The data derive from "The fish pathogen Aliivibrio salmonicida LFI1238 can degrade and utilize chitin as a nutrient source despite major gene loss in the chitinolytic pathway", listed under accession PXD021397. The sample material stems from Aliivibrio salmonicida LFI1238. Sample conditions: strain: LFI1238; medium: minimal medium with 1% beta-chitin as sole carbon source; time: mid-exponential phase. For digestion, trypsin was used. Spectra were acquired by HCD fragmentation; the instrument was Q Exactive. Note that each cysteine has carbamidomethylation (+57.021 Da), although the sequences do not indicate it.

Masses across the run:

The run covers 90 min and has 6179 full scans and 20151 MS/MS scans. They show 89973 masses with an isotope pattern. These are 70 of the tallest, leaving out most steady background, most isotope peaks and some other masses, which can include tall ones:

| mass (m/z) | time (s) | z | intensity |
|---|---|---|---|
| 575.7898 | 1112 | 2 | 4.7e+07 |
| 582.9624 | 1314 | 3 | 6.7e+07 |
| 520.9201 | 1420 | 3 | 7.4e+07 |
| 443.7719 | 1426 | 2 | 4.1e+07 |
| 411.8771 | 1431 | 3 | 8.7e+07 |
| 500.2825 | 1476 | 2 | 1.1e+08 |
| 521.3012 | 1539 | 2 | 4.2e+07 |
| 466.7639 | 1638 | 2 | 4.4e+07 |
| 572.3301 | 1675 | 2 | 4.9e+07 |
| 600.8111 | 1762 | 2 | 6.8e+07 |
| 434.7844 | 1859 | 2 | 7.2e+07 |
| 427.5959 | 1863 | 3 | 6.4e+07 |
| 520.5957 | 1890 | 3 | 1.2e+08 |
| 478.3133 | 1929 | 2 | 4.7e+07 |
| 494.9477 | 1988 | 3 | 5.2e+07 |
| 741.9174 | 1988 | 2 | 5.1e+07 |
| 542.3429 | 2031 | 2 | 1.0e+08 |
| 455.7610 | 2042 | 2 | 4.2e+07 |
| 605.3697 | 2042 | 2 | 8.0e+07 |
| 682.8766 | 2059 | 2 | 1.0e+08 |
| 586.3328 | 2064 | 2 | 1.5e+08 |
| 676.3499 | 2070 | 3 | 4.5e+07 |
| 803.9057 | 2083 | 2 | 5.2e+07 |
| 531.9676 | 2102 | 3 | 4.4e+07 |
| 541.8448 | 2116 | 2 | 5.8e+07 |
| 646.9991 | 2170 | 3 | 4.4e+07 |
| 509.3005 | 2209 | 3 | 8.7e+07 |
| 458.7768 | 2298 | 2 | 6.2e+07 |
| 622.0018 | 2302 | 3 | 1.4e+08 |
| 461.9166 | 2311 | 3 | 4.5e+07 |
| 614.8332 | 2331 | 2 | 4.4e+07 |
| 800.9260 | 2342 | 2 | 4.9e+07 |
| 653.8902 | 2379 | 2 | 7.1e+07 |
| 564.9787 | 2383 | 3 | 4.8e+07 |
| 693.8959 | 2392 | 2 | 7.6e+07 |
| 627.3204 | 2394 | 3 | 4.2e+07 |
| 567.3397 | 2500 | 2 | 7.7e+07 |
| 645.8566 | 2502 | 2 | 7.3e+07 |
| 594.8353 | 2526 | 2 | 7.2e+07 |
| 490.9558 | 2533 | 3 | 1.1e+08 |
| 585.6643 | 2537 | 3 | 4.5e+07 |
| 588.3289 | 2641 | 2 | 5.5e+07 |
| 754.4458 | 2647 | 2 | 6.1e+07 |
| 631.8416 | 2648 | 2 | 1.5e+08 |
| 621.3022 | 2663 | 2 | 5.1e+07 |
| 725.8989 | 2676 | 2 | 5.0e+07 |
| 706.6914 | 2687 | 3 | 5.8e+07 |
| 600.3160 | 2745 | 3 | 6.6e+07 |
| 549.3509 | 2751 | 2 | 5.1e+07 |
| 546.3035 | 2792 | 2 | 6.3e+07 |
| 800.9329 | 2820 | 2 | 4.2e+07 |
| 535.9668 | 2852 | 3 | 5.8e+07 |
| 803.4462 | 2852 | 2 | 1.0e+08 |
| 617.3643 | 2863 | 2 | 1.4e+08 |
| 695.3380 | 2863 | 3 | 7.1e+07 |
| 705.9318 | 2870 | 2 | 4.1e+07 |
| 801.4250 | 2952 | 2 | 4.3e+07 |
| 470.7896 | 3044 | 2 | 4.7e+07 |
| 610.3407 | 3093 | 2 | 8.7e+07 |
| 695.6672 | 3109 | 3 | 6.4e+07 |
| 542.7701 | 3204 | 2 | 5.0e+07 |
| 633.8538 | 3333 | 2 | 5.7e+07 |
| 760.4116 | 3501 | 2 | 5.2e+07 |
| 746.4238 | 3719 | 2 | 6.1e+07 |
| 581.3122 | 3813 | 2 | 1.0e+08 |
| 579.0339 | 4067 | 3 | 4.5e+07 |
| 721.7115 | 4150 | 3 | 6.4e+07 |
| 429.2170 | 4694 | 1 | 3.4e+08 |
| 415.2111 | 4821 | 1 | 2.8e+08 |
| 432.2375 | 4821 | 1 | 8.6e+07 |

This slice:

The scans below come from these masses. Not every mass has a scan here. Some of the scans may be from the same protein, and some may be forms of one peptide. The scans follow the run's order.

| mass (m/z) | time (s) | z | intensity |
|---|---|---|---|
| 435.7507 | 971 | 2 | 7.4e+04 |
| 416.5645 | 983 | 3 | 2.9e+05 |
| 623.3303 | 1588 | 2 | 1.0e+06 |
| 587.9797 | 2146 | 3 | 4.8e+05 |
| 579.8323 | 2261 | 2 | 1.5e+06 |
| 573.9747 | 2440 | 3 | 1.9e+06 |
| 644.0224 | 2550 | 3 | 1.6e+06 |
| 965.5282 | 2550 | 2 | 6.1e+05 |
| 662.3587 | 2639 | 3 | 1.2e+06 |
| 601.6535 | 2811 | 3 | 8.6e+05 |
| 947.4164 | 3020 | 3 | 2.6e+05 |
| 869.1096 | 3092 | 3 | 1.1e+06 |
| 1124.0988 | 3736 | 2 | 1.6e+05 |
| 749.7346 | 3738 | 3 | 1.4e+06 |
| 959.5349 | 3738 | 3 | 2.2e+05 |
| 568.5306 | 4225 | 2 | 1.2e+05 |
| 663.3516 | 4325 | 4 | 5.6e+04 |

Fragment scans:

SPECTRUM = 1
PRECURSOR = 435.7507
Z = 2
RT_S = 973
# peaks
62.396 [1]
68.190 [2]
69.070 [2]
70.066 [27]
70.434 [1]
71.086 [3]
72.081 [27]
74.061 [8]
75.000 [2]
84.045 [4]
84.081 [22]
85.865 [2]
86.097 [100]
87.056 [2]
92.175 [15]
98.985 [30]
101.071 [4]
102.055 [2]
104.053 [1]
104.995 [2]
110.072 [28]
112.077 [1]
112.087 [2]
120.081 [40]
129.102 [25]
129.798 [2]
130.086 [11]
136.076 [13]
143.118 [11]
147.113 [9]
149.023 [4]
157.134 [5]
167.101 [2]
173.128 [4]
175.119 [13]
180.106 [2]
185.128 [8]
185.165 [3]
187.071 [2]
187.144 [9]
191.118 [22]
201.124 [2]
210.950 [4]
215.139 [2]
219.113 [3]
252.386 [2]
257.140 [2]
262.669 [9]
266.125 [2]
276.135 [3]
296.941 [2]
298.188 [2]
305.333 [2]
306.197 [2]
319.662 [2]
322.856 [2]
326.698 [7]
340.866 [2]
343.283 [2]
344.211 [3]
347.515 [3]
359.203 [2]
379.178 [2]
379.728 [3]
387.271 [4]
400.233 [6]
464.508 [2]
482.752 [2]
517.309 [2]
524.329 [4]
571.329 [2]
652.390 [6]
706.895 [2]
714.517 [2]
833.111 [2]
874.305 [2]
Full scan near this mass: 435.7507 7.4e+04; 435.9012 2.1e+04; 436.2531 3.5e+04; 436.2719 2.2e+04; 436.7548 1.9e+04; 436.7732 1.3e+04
Putative IDs:
  AFGAHLVR (0.99)
From: Phosphoenolpyruvate carboxylase (ppc, B6EMN4)
Peak assignments: 72.081 Imm-V; 86.097 Imm-L/I; 110.072 Imm-H; 112.087 Imm-R-NH3; 120.081 Imm-F; 175.119 y1; 191.118 a2; 219.113 b2; 262.669 y4++; 266.125 int. GAH; 276.135 b3; 298.188 y5++; 326.698 y6++; 387.271 y3; 400.233 y7++; 524.329 y4; 652.390 y6

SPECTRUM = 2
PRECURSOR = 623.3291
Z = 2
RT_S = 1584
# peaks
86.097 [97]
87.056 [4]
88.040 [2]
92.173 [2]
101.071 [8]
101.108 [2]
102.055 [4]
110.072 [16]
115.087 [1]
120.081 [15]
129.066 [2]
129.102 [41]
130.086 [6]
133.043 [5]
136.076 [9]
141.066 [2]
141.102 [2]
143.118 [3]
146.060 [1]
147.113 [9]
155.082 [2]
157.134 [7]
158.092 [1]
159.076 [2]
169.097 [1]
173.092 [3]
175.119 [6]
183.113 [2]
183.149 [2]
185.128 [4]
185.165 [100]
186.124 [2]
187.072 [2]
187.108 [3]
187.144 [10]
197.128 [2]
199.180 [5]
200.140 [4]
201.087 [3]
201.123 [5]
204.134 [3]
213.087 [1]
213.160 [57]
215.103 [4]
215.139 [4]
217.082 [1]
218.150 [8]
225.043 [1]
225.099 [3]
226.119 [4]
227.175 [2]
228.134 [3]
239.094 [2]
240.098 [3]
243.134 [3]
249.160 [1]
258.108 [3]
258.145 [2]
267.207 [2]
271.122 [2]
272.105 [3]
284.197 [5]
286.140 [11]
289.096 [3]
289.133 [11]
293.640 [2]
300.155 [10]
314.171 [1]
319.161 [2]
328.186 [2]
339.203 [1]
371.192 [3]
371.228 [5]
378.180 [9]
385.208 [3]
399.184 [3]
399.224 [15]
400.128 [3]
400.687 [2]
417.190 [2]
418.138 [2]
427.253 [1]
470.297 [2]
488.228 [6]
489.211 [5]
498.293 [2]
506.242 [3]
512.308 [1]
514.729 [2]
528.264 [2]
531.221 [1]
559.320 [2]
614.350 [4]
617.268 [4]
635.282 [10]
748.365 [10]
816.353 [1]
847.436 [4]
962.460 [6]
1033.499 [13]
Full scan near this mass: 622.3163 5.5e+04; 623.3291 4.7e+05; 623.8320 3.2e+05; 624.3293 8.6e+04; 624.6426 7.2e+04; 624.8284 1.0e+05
Putative IDs:
  VLADVIEQCKA (0.99)
From: 3-dehydroquinate synthase (aroB, B6EM44)
Peak assignments: 86.097 Imm-L/I; 88.040 Imm-D; 101.071 Imm-Q; 101.108 Imm-K; 102.055 Imm-E; 133.043 Imm-C(cam); 157.134 int. LA-CO; 159.076 int. AD-CO; 185.128 int. LA; 185.165 a2; 187.072 int. AD; 187.108 int. DV-CO; 200.140 y2-H2O; 201.123 y2-NH3; 213.160 b2; 215.103 int. DV; 215.139 int. IE-CO; 218.150 y2; 240.098 int. EQ-H2O; 243.134 int. IE; 258.108 int. EQ; 284.197 b3; 286.140 int. ADV; 289.096 int. QC; 289.133 int. CK; 300.155 int. LAD; 328.186 int. DVI; 371.192 int. IEQ; 371.228 a4; 378.180 y3; 399.224 b4; 400.128 int. EQC-H2O; 417.190 int. QCK; 418.138 int. EQC; 470.297 a5; 488.228 y4-H2O; 489.211 y4-NH3; 498.293 b5; 506.242 y4; 531.221 int. IEQC; 617.268 y5-H2O; 635.282 y5; 748.365 y6; 847.436 y7; 962.460 y8; 1033.499 y9

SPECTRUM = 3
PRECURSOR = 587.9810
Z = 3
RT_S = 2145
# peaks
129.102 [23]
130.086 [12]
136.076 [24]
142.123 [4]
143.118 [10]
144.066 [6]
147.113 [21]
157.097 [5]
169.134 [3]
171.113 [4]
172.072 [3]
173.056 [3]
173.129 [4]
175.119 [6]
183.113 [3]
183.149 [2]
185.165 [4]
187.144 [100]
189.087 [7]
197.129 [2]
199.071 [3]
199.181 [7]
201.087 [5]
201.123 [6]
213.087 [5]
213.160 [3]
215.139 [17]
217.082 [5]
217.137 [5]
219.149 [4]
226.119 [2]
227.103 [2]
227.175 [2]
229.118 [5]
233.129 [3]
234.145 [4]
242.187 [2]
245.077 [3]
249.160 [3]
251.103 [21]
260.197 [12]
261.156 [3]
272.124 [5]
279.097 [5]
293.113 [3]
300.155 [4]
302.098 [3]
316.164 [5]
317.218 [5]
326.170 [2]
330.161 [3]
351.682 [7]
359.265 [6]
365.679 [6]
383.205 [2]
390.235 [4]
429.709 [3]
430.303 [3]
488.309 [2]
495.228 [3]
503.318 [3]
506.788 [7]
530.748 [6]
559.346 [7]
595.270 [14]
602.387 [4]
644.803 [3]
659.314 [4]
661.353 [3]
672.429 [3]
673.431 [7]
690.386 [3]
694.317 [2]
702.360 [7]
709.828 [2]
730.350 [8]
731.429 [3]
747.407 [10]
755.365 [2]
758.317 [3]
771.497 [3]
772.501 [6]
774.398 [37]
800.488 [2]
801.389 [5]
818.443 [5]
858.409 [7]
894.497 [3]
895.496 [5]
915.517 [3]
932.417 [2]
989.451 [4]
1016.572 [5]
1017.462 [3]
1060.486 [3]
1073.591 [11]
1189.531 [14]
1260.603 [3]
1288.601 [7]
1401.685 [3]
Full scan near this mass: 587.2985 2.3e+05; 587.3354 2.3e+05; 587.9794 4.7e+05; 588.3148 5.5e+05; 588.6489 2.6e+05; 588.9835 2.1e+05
Putative IDs:
  TLPEREFAAGMAEVIK (0.99)
From: 3-dehydroquinate synthase (aroB, B6EM44)
Peak assignments: 129.102 y1-H2O; 130.086 y1-NH3; 147.113 y1; 187.144 a2; 197.129 b2-H2O; 215.139 b2; 242.187 y2-H2O; 260.197 y2; 300.155 int. AEV; 359.265 y3; 383.205 int. PER; 488.309 y4; 559.346 y5; 659.314 int. PEREF; 661.353 y12++; 690.386 y6; 730.350 int. PEREFA; 747.407 y7; 774.398 y14++; 818.443 y8

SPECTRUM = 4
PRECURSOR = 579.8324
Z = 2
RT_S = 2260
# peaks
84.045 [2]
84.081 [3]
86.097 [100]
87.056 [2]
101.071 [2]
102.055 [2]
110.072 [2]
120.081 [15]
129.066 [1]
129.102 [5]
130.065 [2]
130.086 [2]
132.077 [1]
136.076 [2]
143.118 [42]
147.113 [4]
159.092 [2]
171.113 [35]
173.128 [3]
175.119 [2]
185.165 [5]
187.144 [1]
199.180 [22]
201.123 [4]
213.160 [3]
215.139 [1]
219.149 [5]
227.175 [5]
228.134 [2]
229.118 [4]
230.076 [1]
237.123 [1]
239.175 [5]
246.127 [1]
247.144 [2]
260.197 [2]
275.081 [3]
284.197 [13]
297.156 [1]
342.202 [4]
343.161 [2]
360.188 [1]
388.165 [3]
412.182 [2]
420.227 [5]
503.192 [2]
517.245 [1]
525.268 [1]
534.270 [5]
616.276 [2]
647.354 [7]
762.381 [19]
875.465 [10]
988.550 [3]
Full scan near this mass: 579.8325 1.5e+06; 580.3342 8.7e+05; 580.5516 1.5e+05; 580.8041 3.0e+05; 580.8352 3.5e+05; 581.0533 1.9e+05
Putative IDs:
  AVIIDINCLK (0.99)
From: 3-dehydroquinate synthase (aroB, B6EM44)
Peak assignments: 84.081 Imm-K-NH3; 86.097 Imm-L/I; 87.056 Imm-N; 129.102 y1-H2O; 130.086 y1-NH3; 143.118 a2; 147.113 y1; 171.113 b2; 185.165 int. VI-CO; 199.180 int. II-CO; 201.123 int. ID-CO; 213.160 int. VI; 227.175 int. II; 228.134 int. IN; 229.118 int. ID; 260.197 y2; 275.081 int. NC; 284.197 b3; 342.202 int. IID; 343.161 int. DIN; 388.165 int. INC; 420.227 y3; 503.192 int. DINC; 517.245 y4-NH3; 534.270 y4; 647.354 y5; 762.381 y6; 875.465 y7; 988.550 y8

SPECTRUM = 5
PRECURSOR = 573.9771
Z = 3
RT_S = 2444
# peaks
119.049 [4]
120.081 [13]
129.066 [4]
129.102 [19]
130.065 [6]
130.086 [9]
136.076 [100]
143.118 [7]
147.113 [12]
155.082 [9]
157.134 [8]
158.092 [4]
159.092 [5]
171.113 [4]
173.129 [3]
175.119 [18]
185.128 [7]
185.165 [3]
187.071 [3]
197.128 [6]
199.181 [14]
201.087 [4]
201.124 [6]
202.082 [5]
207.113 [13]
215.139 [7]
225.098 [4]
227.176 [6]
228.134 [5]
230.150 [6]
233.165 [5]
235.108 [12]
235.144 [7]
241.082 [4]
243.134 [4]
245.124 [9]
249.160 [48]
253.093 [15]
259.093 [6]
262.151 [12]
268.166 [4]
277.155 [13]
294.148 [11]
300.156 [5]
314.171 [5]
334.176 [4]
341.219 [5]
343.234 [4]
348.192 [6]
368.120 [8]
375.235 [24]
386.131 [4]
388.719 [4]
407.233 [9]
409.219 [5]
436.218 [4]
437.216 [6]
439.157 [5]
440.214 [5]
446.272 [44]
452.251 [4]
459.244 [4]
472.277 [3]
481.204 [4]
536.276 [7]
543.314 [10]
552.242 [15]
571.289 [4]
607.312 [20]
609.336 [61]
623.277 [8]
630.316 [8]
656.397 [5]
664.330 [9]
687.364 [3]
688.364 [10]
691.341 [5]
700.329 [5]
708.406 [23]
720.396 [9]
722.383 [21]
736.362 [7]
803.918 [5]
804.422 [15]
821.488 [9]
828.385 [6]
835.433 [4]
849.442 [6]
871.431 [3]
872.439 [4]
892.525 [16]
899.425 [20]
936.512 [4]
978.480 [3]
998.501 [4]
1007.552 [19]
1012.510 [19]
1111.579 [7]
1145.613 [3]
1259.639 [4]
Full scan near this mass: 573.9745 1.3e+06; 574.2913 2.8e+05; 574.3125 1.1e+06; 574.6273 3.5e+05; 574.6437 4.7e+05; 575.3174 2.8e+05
Putative IDs:
  LYALDHDALVYAISR (0.99)
From: 3-dehydroquinate synthase (aroB, B6EM44)
Peak assignments: 136.076 Imm-Y; 157.134 int. AL-CO; 158.092 y1-NH3; 173.129 int. IS-CO; 175.119 y1; 185.128 int. AL; 187.071 int. DA; 201.124 int. IS; 207.113 int. YA-CO; 225.098 int. DH-CO; 235.108 int. YA; 245.124 y2-NH3; 249.160 a2; 253.093 int. DH; 262.151 y2; 277.155 b2; 300.156 int. ALD; 334.176 int. VYA; 348.192 b3; 368.120 int. DHD; 375.235 y3; 437.216 int. ALDH; 439.157 int. DHDA; 446.272 y4; 481.204 int. LDHD; 609.336 y5; 708.406 y6; 722.383 y13++; 803.918 y14++; 821.488 y7; 828.385 b7; 871.431 a8; 892.525 y8; 899.425 b8; 1007.552 y9; 1012.510 b9; 1111.579 b10; 1259.639 y11
Looks chimeric with: IINSDSIEEIAEIM(ox)K (3+), giving 147.113 y1; 227.176 b2; 294.148 y2; 341.219 b3; 407.233 y3; 536.276 y4; 607.312 y5; 720.396 y6; 849.442 y7; 872.439 b8; 978.480 y8

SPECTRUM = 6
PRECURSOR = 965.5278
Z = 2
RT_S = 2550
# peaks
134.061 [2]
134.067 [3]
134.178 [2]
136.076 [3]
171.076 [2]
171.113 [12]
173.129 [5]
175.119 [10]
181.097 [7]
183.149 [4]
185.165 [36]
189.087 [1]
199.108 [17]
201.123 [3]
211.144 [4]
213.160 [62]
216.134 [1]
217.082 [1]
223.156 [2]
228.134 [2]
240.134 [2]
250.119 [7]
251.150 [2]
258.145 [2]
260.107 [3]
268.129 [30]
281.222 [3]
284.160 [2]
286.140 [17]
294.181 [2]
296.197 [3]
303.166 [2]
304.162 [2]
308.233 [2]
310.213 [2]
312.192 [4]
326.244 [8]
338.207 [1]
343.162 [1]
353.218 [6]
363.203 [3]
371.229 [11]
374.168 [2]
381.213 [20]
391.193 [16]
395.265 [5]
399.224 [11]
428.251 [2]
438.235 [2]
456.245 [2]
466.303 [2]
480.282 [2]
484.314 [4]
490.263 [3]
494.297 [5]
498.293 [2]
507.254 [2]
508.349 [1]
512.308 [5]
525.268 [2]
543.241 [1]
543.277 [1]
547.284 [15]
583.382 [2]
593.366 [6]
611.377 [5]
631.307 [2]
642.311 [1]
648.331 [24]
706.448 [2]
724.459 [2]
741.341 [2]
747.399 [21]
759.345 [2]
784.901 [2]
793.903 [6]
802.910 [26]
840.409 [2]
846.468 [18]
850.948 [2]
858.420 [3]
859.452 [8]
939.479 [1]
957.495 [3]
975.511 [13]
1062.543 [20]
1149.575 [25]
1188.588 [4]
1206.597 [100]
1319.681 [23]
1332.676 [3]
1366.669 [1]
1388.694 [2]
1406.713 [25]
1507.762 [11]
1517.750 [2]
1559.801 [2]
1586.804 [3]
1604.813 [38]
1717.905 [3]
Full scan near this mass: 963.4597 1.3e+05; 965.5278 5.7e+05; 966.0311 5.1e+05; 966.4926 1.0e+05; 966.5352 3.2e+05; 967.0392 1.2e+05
Putative IDs:
  LVLPTSIGSSEVVTGVSER (0.99)
From: 3-dehydroquinate synthase (aroB, B6EM44)
Peak assignments: 171.076 int. TS-H2O; 171.113 int. IG; 173.129 int. SI-CO; 175.119 y1; 181.097 int. PT-H2O; 183.149 int. LP-CO; 185.165 a2; 189.087 int. TS; 199.108 int. PT; 201.123 int. SI; 211.144 int. LP; 213.160 b2; 217.082 int. SE; 240.134 int. SIG-H2O; 258.145 int. SIG; 268.129 int. PTS-H2O; 286.140 int. PTS; 294.181 int. LPT-H2O; 304.162 y2; 308.233 b3-H2O; 310.213 int. VLP; 312.192 int. LPT; 326.244 b3; 374.168 y3-NH3; 391.193 y3; 399.224 int. LPTS; 456.245 int. PTSIG; 490.263 y4; 543.277 int. PTSIGS; 547.284 y5; 583.382 a6; 593.366 b6-H2O; 611.377 b6; 631.307 y6-NH3; 648.331 y6; 706.448 b7-H2O; 724.459 b7; 747.399 y7; 793.903 y16-H2O++; 802.910 y16++; 846.468 y8; 859.452 y17++; 957.495 y9-H2O; 975.511 y9; 1062.543 y10; 1149.575 y11; 1188.588 y12-H2O; 1206.597 y12; 1319.681 y13; 1388.694 y14-H2O; 1406.713 y14; 1507.762 y15; 1586.804 y16-H2O; 1604.813 y16; 1717.905 y17

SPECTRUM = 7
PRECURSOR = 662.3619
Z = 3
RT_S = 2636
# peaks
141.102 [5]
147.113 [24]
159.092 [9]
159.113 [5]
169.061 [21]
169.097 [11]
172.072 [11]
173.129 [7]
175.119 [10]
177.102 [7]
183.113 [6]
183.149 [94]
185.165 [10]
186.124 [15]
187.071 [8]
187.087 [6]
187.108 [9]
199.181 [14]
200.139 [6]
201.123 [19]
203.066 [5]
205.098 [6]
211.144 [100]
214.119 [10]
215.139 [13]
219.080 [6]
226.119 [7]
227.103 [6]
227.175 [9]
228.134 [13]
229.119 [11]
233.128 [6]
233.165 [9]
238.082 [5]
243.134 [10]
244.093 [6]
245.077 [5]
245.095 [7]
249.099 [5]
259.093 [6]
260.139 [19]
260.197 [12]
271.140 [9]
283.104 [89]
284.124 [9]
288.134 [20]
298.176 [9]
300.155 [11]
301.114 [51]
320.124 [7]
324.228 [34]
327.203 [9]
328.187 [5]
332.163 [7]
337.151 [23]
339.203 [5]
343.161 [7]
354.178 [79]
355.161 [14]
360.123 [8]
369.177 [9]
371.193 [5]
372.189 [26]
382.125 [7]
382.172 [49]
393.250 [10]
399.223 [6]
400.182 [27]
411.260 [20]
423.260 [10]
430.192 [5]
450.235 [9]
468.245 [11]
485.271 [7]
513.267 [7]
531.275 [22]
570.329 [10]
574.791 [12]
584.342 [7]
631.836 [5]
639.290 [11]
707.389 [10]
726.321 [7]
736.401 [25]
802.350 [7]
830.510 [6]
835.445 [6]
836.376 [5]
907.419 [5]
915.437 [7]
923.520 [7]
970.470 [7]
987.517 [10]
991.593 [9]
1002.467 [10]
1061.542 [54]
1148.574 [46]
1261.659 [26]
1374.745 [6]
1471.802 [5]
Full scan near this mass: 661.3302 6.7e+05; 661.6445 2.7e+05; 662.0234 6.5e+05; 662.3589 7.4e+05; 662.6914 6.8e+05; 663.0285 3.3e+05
Putative IDs:
  EGNVIPLLSPEQHFYLK at M+1 (0.90)
From: Uroporphyrin-III C-methyltransferase HemX (hemX, B6EPJ9)
Peak assignments: 147.113 y1; 169.061 b2-H2O; 187.071 b2; 260.197 y2; 271.140 int. GNV; 283.104 b3-H2O; 298.176 int. LSP; 301.114 b3; 324.228 int. IPL; 327.203 int. NVI; 337.151 int. PEQ-H2O; 355.161 int. PEQ; 372.189 a4; 382.172 b4-H2O; 400.182 b4; 411.260 int. PLLS; 423.260 y3; 485.271 a5; 513.267 b5; 531.275 y8++; 570.329 y4; 574.791 y9++; 639.290 int. PEQHF; 707.389 y5; 736.401 y12++; 802.350 int. PEQHFY; 835.445 y6; 923.520 b9; 1061.542 y8; 1148.574 y9; 1261.659 y10; 1374.745 y11; 1471.802 y12

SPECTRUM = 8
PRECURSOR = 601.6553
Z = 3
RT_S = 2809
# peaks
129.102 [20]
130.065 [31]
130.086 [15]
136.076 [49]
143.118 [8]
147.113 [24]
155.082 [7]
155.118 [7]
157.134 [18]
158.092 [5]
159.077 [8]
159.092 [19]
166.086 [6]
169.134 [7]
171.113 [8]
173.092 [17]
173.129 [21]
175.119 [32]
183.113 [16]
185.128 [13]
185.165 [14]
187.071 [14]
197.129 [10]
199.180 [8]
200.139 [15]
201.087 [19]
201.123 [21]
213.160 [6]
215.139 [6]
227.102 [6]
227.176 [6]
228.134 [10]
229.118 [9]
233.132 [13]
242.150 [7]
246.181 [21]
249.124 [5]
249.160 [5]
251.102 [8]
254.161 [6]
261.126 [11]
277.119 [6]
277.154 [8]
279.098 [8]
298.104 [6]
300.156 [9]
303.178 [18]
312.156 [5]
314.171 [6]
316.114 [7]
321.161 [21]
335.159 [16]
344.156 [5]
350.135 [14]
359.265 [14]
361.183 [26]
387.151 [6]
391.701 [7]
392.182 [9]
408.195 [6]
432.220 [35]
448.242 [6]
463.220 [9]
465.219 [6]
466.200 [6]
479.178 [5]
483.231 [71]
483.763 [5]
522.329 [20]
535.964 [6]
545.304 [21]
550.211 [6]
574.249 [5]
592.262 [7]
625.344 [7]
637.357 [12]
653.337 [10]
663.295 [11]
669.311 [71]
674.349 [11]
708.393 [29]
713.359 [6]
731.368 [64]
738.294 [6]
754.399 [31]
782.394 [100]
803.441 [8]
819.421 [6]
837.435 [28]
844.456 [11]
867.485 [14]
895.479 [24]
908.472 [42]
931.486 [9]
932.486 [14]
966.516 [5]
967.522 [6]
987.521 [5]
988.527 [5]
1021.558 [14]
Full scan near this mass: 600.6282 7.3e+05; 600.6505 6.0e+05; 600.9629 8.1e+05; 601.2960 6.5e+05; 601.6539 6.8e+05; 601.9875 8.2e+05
Putative IDs:
  RPNDWLLAEADYLVK (0.99)
From: Uroporphyrin-III C-methyltransferase HemX (hemX, B6EPJ9)
Peak assignments: 129.102 y1-H2O; 130.086 y1-NH3; 136.076 Imm-Y; 147.113 y1; 157.134 int. LA-CO; 159.077 int. AD-CO; 159.092 Imm-W; 173.092 int. AE-CO; 185.128 int. LA; 185.165 int. LV-CO; 187.071 int. AD; 199.180 int. LL-CO; 201.087 int. AE; 213.160 int. LV; 227.176 int. LL; 246.181 y2; 249.160 int. YL-CO; 251.102 int. DY-CO; 254.161 b2; 277.154 int. YL; 279.098 int. DY; 298.104 int. EAD-H2O; 314.171 int. LAE; 316.114 int. EAD; 335.159 b5++; 350.135 int. ADY; 359.265 y3; 387.151 int. AEAD; 391.701 b6++; 392.182 int. DYL; 448.242 b7++; 463.220 int. ADYL; 465.219 b4-H2O; 466.200 b4-NH3; 479.178 int. EADY; 483.231 b4; 483.763 b8++; 522.329 y4; 637.357 y5; 669.311 b5; 708.393 y6; 754.399 a6; 782.394 b6; 819.421 y7-H2O; 837.435 y7; 867.485 a7; 895.479 b7; 908.472 y8; 966.516 b8; 967.522 b8 13C; 1021.558 y9

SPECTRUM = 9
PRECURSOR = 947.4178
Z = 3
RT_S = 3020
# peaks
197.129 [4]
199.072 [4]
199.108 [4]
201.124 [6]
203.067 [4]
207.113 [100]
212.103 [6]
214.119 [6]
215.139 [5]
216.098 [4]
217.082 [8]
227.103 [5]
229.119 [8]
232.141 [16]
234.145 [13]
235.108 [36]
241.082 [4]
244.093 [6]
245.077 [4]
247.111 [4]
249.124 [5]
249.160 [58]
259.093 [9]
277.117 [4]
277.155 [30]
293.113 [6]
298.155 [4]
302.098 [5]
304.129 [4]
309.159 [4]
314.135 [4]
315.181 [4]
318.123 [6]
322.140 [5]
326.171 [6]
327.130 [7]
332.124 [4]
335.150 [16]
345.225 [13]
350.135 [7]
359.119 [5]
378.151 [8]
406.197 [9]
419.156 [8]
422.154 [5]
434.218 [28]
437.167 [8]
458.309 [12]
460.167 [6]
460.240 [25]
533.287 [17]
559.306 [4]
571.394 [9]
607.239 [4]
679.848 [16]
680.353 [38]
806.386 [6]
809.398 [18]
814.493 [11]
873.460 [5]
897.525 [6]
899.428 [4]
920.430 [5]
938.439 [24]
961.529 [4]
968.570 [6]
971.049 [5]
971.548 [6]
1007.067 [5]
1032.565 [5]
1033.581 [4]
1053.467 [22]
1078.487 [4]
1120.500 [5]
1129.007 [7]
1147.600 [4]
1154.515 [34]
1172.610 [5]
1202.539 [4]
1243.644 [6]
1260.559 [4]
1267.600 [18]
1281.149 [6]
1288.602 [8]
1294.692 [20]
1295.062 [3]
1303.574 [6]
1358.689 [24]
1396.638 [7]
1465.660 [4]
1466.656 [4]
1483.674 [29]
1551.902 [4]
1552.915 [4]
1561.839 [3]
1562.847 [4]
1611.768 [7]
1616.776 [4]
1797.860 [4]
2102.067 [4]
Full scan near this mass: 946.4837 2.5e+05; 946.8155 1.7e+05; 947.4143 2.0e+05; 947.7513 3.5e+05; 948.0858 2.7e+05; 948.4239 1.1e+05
Putative IDs:
  SFSDFTNEDWKSELTDEEFVVCR (0.99)
From: Peptide methionine sulfoxide reductase MsrB (msrB, B6ENP1)
Peak assignments: 197.129 int. LT-H2O; 199.072 int. SE-H2O; 203.067 int. SD; 207.113 a2; 215.139 int. LT; 216.098 int. TN; 217.082 int. SE; 235.108 b2; 241.082 int. EE-H2O; 244.093 int. NE; 245.077 int. ED; 249.124 int. FT; 259.093 int. EE; 277.117 int. EF; 304.129 b3-H2O; 315.181 int. WK; 318.123 y2-NH3; 322.140 b3; 332.124 int. FSD-H2O; 335.150 y2; 350.135 int. FSD; 359.119 int. NED; 419.156 b4-H2O; 434.218 y3; 437.167 b4; 460.167 int. TNED; 533.287 y4; 680.353 y5; 806.386 y13++; 809.398 y6; 899.428 y14++; 920.430 y7-H2O; 938.439 y7; 1053.467 y8; 1078.487 y17++; 1120.500 y18-NH3++; 1129.007 y18++; 1154.515 y9; 1202.539 y19++; 1267.600 y10; 1295.062 y21-NH3++; 1303.574 y21++; 1396.638 y11; 1465.660 y12-H2O; 1466.656 y12-NH3; 1483.674 y12; 1611.768 y13; 1797.860 y14

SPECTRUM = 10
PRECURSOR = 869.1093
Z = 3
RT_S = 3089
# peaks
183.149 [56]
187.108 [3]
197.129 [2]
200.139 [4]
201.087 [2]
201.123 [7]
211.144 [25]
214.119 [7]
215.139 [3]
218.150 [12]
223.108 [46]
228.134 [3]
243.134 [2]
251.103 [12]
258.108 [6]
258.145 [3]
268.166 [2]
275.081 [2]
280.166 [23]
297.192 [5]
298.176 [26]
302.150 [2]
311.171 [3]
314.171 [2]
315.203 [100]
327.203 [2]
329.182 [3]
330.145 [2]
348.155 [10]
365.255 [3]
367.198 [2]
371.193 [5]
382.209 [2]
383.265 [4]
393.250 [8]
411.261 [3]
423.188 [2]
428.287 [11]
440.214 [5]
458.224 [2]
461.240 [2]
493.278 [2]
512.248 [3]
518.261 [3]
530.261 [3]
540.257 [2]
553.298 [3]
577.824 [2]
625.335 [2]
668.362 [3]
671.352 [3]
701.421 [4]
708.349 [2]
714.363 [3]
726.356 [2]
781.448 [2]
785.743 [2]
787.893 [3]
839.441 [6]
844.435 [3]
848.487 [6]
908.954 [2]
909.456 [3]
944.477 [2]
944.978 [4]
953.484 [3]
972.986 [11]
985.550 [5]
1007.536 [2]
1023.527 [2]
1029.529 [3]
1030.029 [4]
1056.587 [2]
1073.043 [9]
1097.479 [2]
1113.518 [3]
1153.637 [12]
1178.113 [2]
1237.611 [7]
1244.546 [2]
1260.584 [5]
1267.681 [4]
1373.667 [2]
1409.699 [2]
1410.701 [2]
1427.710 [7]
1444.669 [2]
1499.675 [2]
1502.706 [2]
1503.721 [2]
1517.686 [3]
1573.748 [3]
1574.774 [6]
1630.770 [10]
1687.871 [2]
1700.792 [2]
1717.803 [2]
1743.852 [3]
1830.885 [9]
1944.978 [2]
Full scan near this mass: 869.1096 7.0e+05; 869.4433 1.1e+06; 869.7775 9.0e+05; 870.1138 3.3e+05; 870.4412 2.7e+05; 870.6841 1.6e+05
Putative IDs:
  SYPISIGAELFCNPAHFSSVIPAK (0.99)
From: 3-dehydroquinate synthase (aroB, B6EM44)
Peak assignments: 183.149 int. PI-CO; 187.108 int. SV; 200.139 y2-H2O; 201.087 int. AE; 201.123 y2-NH3; 211.144 int. PI; 215.139 int. EL-CO; 218.150 y2; 223.108 a2; 243.134 int. EL; 251.103 b2; 258.108 int. GAE; 258.145 int. SIG; 275.081 int. CN; 297.192 y3-H2O; 298.176 y3-NH3; 314.171 int. AEL; 315.203 y3; 329.182 int. SIGA; 330.145 b3-H2O; 348.155 b3; 371.193 int. IGAE; 411.261 y4-NH3; 428.287 y4; 461.240 b4; 493.278 y9++; 530.261 b5-H2O; 540.257 int. PAHFS; 625.335 y12-H2O++; 701.421 y7; 714.363 y13++; 785.743 y22+++; 787.893 y14++; 844.435 y15++; 848.487 y8; 908.954 y16++; 909.456 y16++ 13C; 944.477 y17++; 944.978 y17++ 13C; 972.986 y18++; 985.550 y9; 1029.529 y19++; 1030.029 y19++ 13C; 1056.587 y10; 1073.043 y20++; 1153.637 y11; 1178.113 y22++; 1267.681 y12; 1409.699 y13-H2O; 1410.701 y13-H2O 13C; 1427.710 y13; 1574.774 y14; 1687.871 y15; 1944.978 y18

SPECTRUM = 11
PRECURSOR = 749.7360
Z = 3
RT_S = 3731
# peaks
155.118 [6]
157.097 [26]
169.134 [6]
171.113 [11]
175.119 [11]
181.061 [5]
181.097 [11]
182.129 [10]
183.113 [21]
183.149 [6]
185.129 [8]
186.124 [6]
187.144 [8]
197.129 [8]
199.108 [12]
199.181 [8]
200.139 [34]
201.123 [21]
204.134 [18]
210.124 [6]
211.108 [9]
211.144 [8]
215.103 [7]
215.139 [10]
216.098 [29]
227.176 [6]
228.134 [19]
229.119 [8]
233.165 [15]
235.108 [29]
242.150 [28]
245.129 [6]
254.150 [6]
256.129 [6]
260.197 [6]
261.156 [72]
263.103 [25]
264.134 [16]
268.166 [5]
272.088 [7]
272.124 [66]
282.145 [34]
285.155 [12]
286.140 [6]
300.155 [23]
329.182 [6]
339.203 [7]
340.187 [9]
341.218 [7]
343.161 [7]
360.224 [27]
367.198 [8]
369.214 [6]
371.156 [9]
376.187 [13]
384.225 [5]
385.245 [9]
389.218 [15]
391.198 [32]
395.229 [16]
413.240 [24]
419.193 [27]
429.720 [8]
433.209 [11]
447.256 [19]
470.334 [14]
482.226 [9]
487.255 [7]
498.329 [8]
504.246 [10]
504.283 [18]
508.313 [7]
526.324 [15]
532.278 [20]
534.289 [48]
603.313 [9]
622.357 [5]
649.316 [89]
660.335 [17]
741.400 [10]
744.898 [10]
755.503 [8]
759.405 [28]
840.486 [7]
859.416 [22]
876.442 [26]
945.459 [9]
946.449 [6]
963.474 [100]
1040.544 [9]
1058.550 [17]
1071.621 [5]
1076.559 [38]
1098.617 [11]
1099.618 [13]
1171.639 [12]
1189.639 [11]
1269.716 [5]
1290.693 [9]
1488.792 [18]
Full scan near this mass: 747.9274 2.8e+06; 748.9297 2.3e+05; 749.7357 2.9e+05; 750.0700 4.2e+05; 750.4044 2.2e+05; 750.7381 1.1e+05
Putative IDs:
  GVDFIQVPTTLLSQVDSSVGGK (0.99)
From: 3-dehydroquinate synthase (aroB, B6EM44)
Peak assignments: 157.097 b2; 169.134 int. VP-CO; 171.113 int. PT-CO; 181.097 int. PT-H2O; 183.113 int. LS-H2O; 186.124 y2-H2O; 187.144 int. TL-CO; 197.129 int. VP; 199.108 int. PT; 199.181 int. LL-CO; 200.139 int. QV-CO; 201.123 int. LS; 204.134 y2; 215.103 int. VD; 215.139 int. TL; 216.098 int. SQ; 227.176 int. LL; 228.134 int. QV; 235.108 int. DF-CO; 242.150 int. IQ; 261.156 y3; 263.103 int. DF; 272.124 b3; 282.145 int. PTT-H2O; 300.155 int. PTT; 329.182 int. LSQ; 341.218 int. IQV; 343.161 int. QVD; 360.224 y4; 376.187 int. DFI; 389.218 int. FIQ; 391.198 a4; 413.240 int. PTTL; 419.193 b4; 429.720 y9-H2O++; 447.256 y5; 504.246 int. DFIQ; 504.283 a5; 526.324 int. PTTLL; 532.278 b5; 534.289 y6; 649.316 y7; 660.335 b6; 741.400 b7-H2O; 744.898 y15++; 759.405 b7; 859.416 y9-NH3; 876.442 y9; 945.459 y10-H2O; 946.449 y10-NH3; 963.474 y10; 1040.544 b10-H2O; 1058.550 b10; 1076.559 y11; 1171.639 b11; 1189.639 y12; 1290.693 y13; 1488.792 y15

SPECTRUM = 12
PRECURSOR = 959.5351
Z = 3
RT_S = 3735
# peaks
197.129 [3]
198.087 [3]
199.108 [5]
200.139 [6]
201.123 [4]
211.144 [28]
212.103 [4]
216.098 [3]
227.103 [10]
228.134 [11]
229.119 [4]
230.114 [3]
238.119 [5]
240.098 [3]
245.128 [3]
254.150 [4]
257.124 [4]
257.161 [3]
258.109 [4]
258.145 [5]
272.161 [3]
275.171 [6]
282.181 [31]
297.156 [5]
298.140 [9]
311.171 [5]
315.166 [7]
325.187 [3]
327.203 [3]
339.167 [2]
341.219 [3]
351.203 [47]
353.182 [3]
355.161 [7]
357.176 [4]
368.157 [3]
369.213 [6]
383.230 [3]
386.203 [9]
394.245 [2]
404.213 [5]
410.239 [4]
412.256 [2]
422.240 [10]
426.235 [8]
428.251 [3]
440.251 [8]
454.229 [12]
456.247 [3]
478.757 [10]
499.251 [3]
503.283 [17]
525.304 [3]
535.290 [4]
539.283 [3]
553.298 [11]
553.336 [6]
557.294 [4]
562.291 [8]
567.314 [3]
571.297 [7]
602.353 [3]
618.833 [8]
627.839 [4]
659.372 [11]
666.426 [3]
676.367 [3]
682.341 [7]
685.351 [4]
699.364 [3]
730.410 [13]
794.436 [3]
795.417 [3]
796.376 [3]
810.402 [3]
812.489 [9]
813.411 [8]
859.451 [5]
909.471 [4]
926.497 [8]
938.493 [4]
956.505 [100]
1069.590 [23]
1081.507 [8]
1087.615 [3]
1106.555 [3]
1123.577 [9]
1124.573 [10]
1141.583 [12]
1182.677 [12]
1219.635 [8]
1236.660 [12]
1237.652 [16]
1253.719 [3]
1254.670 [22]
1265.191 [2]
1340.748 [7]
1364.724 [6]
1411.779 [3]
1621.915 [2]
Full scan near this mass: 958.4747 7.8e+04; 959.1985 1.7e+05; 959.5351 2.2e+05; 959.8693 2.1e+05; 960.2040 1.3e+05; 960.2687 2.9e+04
Putative IDs:
  LNSLEQQINTLPLASAILPEAGVVEQK at M+1 (0.99)
From: Uroporphyrin-III C-methyltransferase HemX (hemX, B6EPJ9)
Peak assignments: 198.087 int. NT-H2O; 199.108 int. PE-CO; 200.139 a2; 201.123 int. SL; 211.144 int. LP; 212.103 int. ASA-H2O; 216.098 int. NT; 227.103 int. PE; 228.134 b2; 229.119 int. VE; 230.114 int. ASA; 240.098 int. EQ-H2O; 254.150 int. LAS-H2O; 257.124 int. QQ; 257.161 y2-H2O; 258.109 int. EQ; 258.145 y2-NH3; 272.161 int. LAS; 275.171 y2; 282.181 int. PLA; 297.156 b3-H2O; 298.140 b3-NH3; 315.166 b3; 327.203 int. AGVV; 339.167 int. VEQ-H2O; 355.161 int. PEAG; 357.176 int. VEQ; 369.213 int. PLAS; 386.203 y3-H2O; 404.213 y3; 410.239 b4-H2O; 426.235 int. NTLP; 428.251 b4; 440.251 int. PLASA; 454.229 int. PEAGV; 456.247 int. VVEQ; 478.757 y9++; 499.251 int. LEQQ; 503.283 y4; 539.283 b5-H2O; 553.298 int. PEAGVV; 553.336 int. PLASAI; 557.294 b5; 602.353 y5; 659.372 y6; 685.351 b6; 730.410 y7; 813.411 b7; 859.451 y8; 909.471 b8-NH3; 926.497 b8; 938.493 y9-H2O; 956.505 y9; 1069.590 y10; 1087.615 y21-NH3++; 1123.577 b10-H2O; 1124.573 b10-H2O 13C; 1141.583 b10; 1182.677 y11; 1236.660 b11-H2O; 1237.652 b11-NH3; 1253.719 y12; 1254.670 b11; 1340.748 y13; 1411.779 y14; 1621.915 y16

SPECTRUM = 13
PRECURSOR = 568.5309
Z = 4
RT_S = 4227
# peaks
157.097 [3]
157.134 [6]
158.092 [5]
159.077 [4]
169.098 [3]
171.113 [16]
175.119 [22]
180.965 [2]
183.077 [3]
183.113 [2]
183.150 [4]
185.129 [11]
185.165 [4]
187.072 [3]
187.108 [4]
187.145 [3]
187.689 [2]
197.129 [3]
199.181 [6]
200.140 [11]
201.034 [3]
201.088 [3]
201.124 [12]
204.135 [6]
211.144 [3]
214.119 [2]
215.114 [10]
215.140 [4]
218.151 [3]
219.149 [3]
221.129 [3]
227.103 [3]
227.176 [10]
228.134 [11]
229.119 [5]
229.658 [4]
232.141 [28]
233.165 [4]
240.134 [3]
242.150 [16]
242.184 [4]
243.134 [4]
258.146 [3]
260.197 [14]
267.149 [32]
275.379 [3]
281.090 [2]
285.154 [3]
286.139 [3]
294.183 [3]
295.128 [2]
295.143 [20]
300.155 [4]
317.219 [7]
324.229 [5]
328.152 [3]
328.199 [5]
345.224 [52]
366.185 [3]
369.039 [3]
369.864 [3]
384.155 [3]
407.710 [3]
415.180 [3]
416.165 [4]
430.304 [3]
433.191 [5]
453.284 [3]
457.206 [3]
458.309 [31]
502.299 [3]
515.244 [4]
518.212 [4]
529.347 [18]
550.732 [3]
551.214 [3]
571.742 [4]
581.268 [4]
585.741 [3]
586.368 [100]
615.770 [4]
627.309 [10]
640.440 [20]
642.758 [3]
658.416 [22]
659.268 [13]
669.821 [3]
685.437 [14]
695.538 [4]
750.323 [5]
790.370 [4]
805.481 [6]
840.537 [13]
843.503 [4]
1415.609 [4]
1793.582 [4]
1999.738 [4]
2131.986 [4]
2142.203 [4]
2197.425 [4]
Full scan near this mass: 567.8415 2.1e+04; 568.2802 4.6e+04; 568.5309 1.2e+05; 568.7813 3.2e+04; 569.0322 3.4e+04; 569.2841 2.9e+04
Putative IDs: not identified

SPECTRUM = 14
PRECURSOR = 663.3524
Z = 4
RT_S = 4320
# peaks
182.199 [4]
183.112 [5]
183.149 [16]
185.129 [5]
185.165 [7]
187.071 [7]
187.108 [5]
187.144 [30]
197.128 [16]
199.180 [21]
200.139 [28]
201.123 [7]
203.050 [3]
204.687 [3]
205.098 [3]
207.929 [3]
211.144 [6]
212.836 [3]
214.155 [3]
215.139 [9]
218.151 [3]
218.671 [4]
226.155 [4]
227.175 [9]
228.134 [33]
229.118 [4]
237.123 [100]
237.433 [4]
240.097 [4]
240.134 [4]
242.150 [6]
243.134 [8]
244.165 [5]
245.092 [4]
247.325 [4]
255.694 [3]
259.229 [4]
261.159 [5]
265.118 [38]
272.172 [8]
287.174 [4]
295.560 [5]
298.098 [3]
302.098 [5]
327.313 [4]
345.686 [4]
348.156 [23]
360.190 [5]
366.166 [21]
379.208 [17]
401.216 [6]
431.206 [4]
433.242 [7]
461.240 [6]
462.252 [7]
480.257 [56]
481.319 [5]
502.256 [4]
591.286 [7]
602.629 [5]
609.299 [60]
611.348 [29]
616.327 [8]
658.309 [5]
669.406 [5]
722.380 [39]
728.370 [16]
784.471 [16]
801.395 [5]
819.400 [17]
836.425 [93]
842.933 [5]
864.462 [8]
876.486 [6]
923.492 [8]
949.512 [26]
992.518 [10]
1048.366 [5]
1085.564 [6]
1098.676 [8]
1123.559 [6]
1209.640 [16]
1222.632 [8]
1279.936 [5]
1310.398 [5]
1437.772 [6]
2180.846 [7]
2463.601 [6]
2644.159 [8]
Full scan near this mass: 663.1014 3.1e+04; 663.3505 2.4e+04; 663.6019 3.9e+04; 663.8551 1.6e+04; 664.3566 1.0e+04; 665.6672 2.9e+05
Putative IDs: unassigned

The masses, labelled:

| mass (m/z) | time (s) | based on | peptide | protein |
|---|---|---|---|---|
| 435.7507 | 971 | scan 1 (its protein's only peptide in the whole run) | AFGAHLVR | ppc (rests on one peptide) |
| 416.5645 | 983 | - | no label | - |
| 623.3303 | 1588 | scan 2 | VLADVIEQCKA | aroB |
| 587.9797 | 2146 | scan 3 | TLPEREFAAGMAEVIK | aroB |
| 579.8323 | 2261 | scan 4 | AVIIDINCLK | aroB |
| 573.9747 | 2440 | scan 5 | LYALDHDALVYAISR | aroB |
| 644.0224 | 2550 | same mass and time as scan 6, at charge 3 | LVLPTSIGSSEVVTGVSER | aroB |
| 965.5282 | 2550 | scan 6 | LVLPTSIGSSEVVTGVSER | aroB |
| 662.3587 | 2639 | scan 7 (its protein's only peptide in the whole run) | EGNVIPLLSPEQHFYLK at M+1 | hemX (rests on one peptide) |
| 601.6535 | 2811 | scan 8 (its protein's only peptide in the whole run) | RPNDWLLAEADYLVK | hemX (rests on one peptide) |
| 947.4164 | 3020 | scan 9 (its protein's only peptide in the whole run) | SFSDFTNEDWKSELTDEEFVVCR | msrB (rests on one peptide) |
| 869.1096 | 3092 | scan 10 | SYPISIGAELFCNPAHFSSVIPAK | aroB |
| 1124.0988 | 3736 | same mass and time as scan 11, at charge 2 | GVDFIQVPTTLLSQVDSSVGGK | aroB |
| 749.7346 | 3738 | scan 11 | GVDFIQVPTTLLSQVDSSVGGK | aroB |
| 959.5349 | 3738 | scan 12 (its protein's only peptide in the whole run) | LNSLEQQINTLPLASAILPEAGVVEQK at M+1 | hemX (rests on one peptide) |
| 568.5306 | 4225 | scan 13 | no label | - |
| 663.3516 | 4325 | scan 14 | no label | - |

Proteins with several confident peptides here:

- Scans 2, 3, 4, 5, 6, 10 and 11: 7 peptides of 3-dehydroquinate synthase (aroB, B6EM44). These scans cover residues 12-35, 122-143, 163-188, 208-222 and 333-362 of its 362 residues.
- Scans 7, 8 and 12: 3 peptides of Uroporphyrin-III C-methyltransferase HemX (hemX, B6EPJ9). These scans cover residues 149-163, 226-252 and 283-299 of its 404 residues.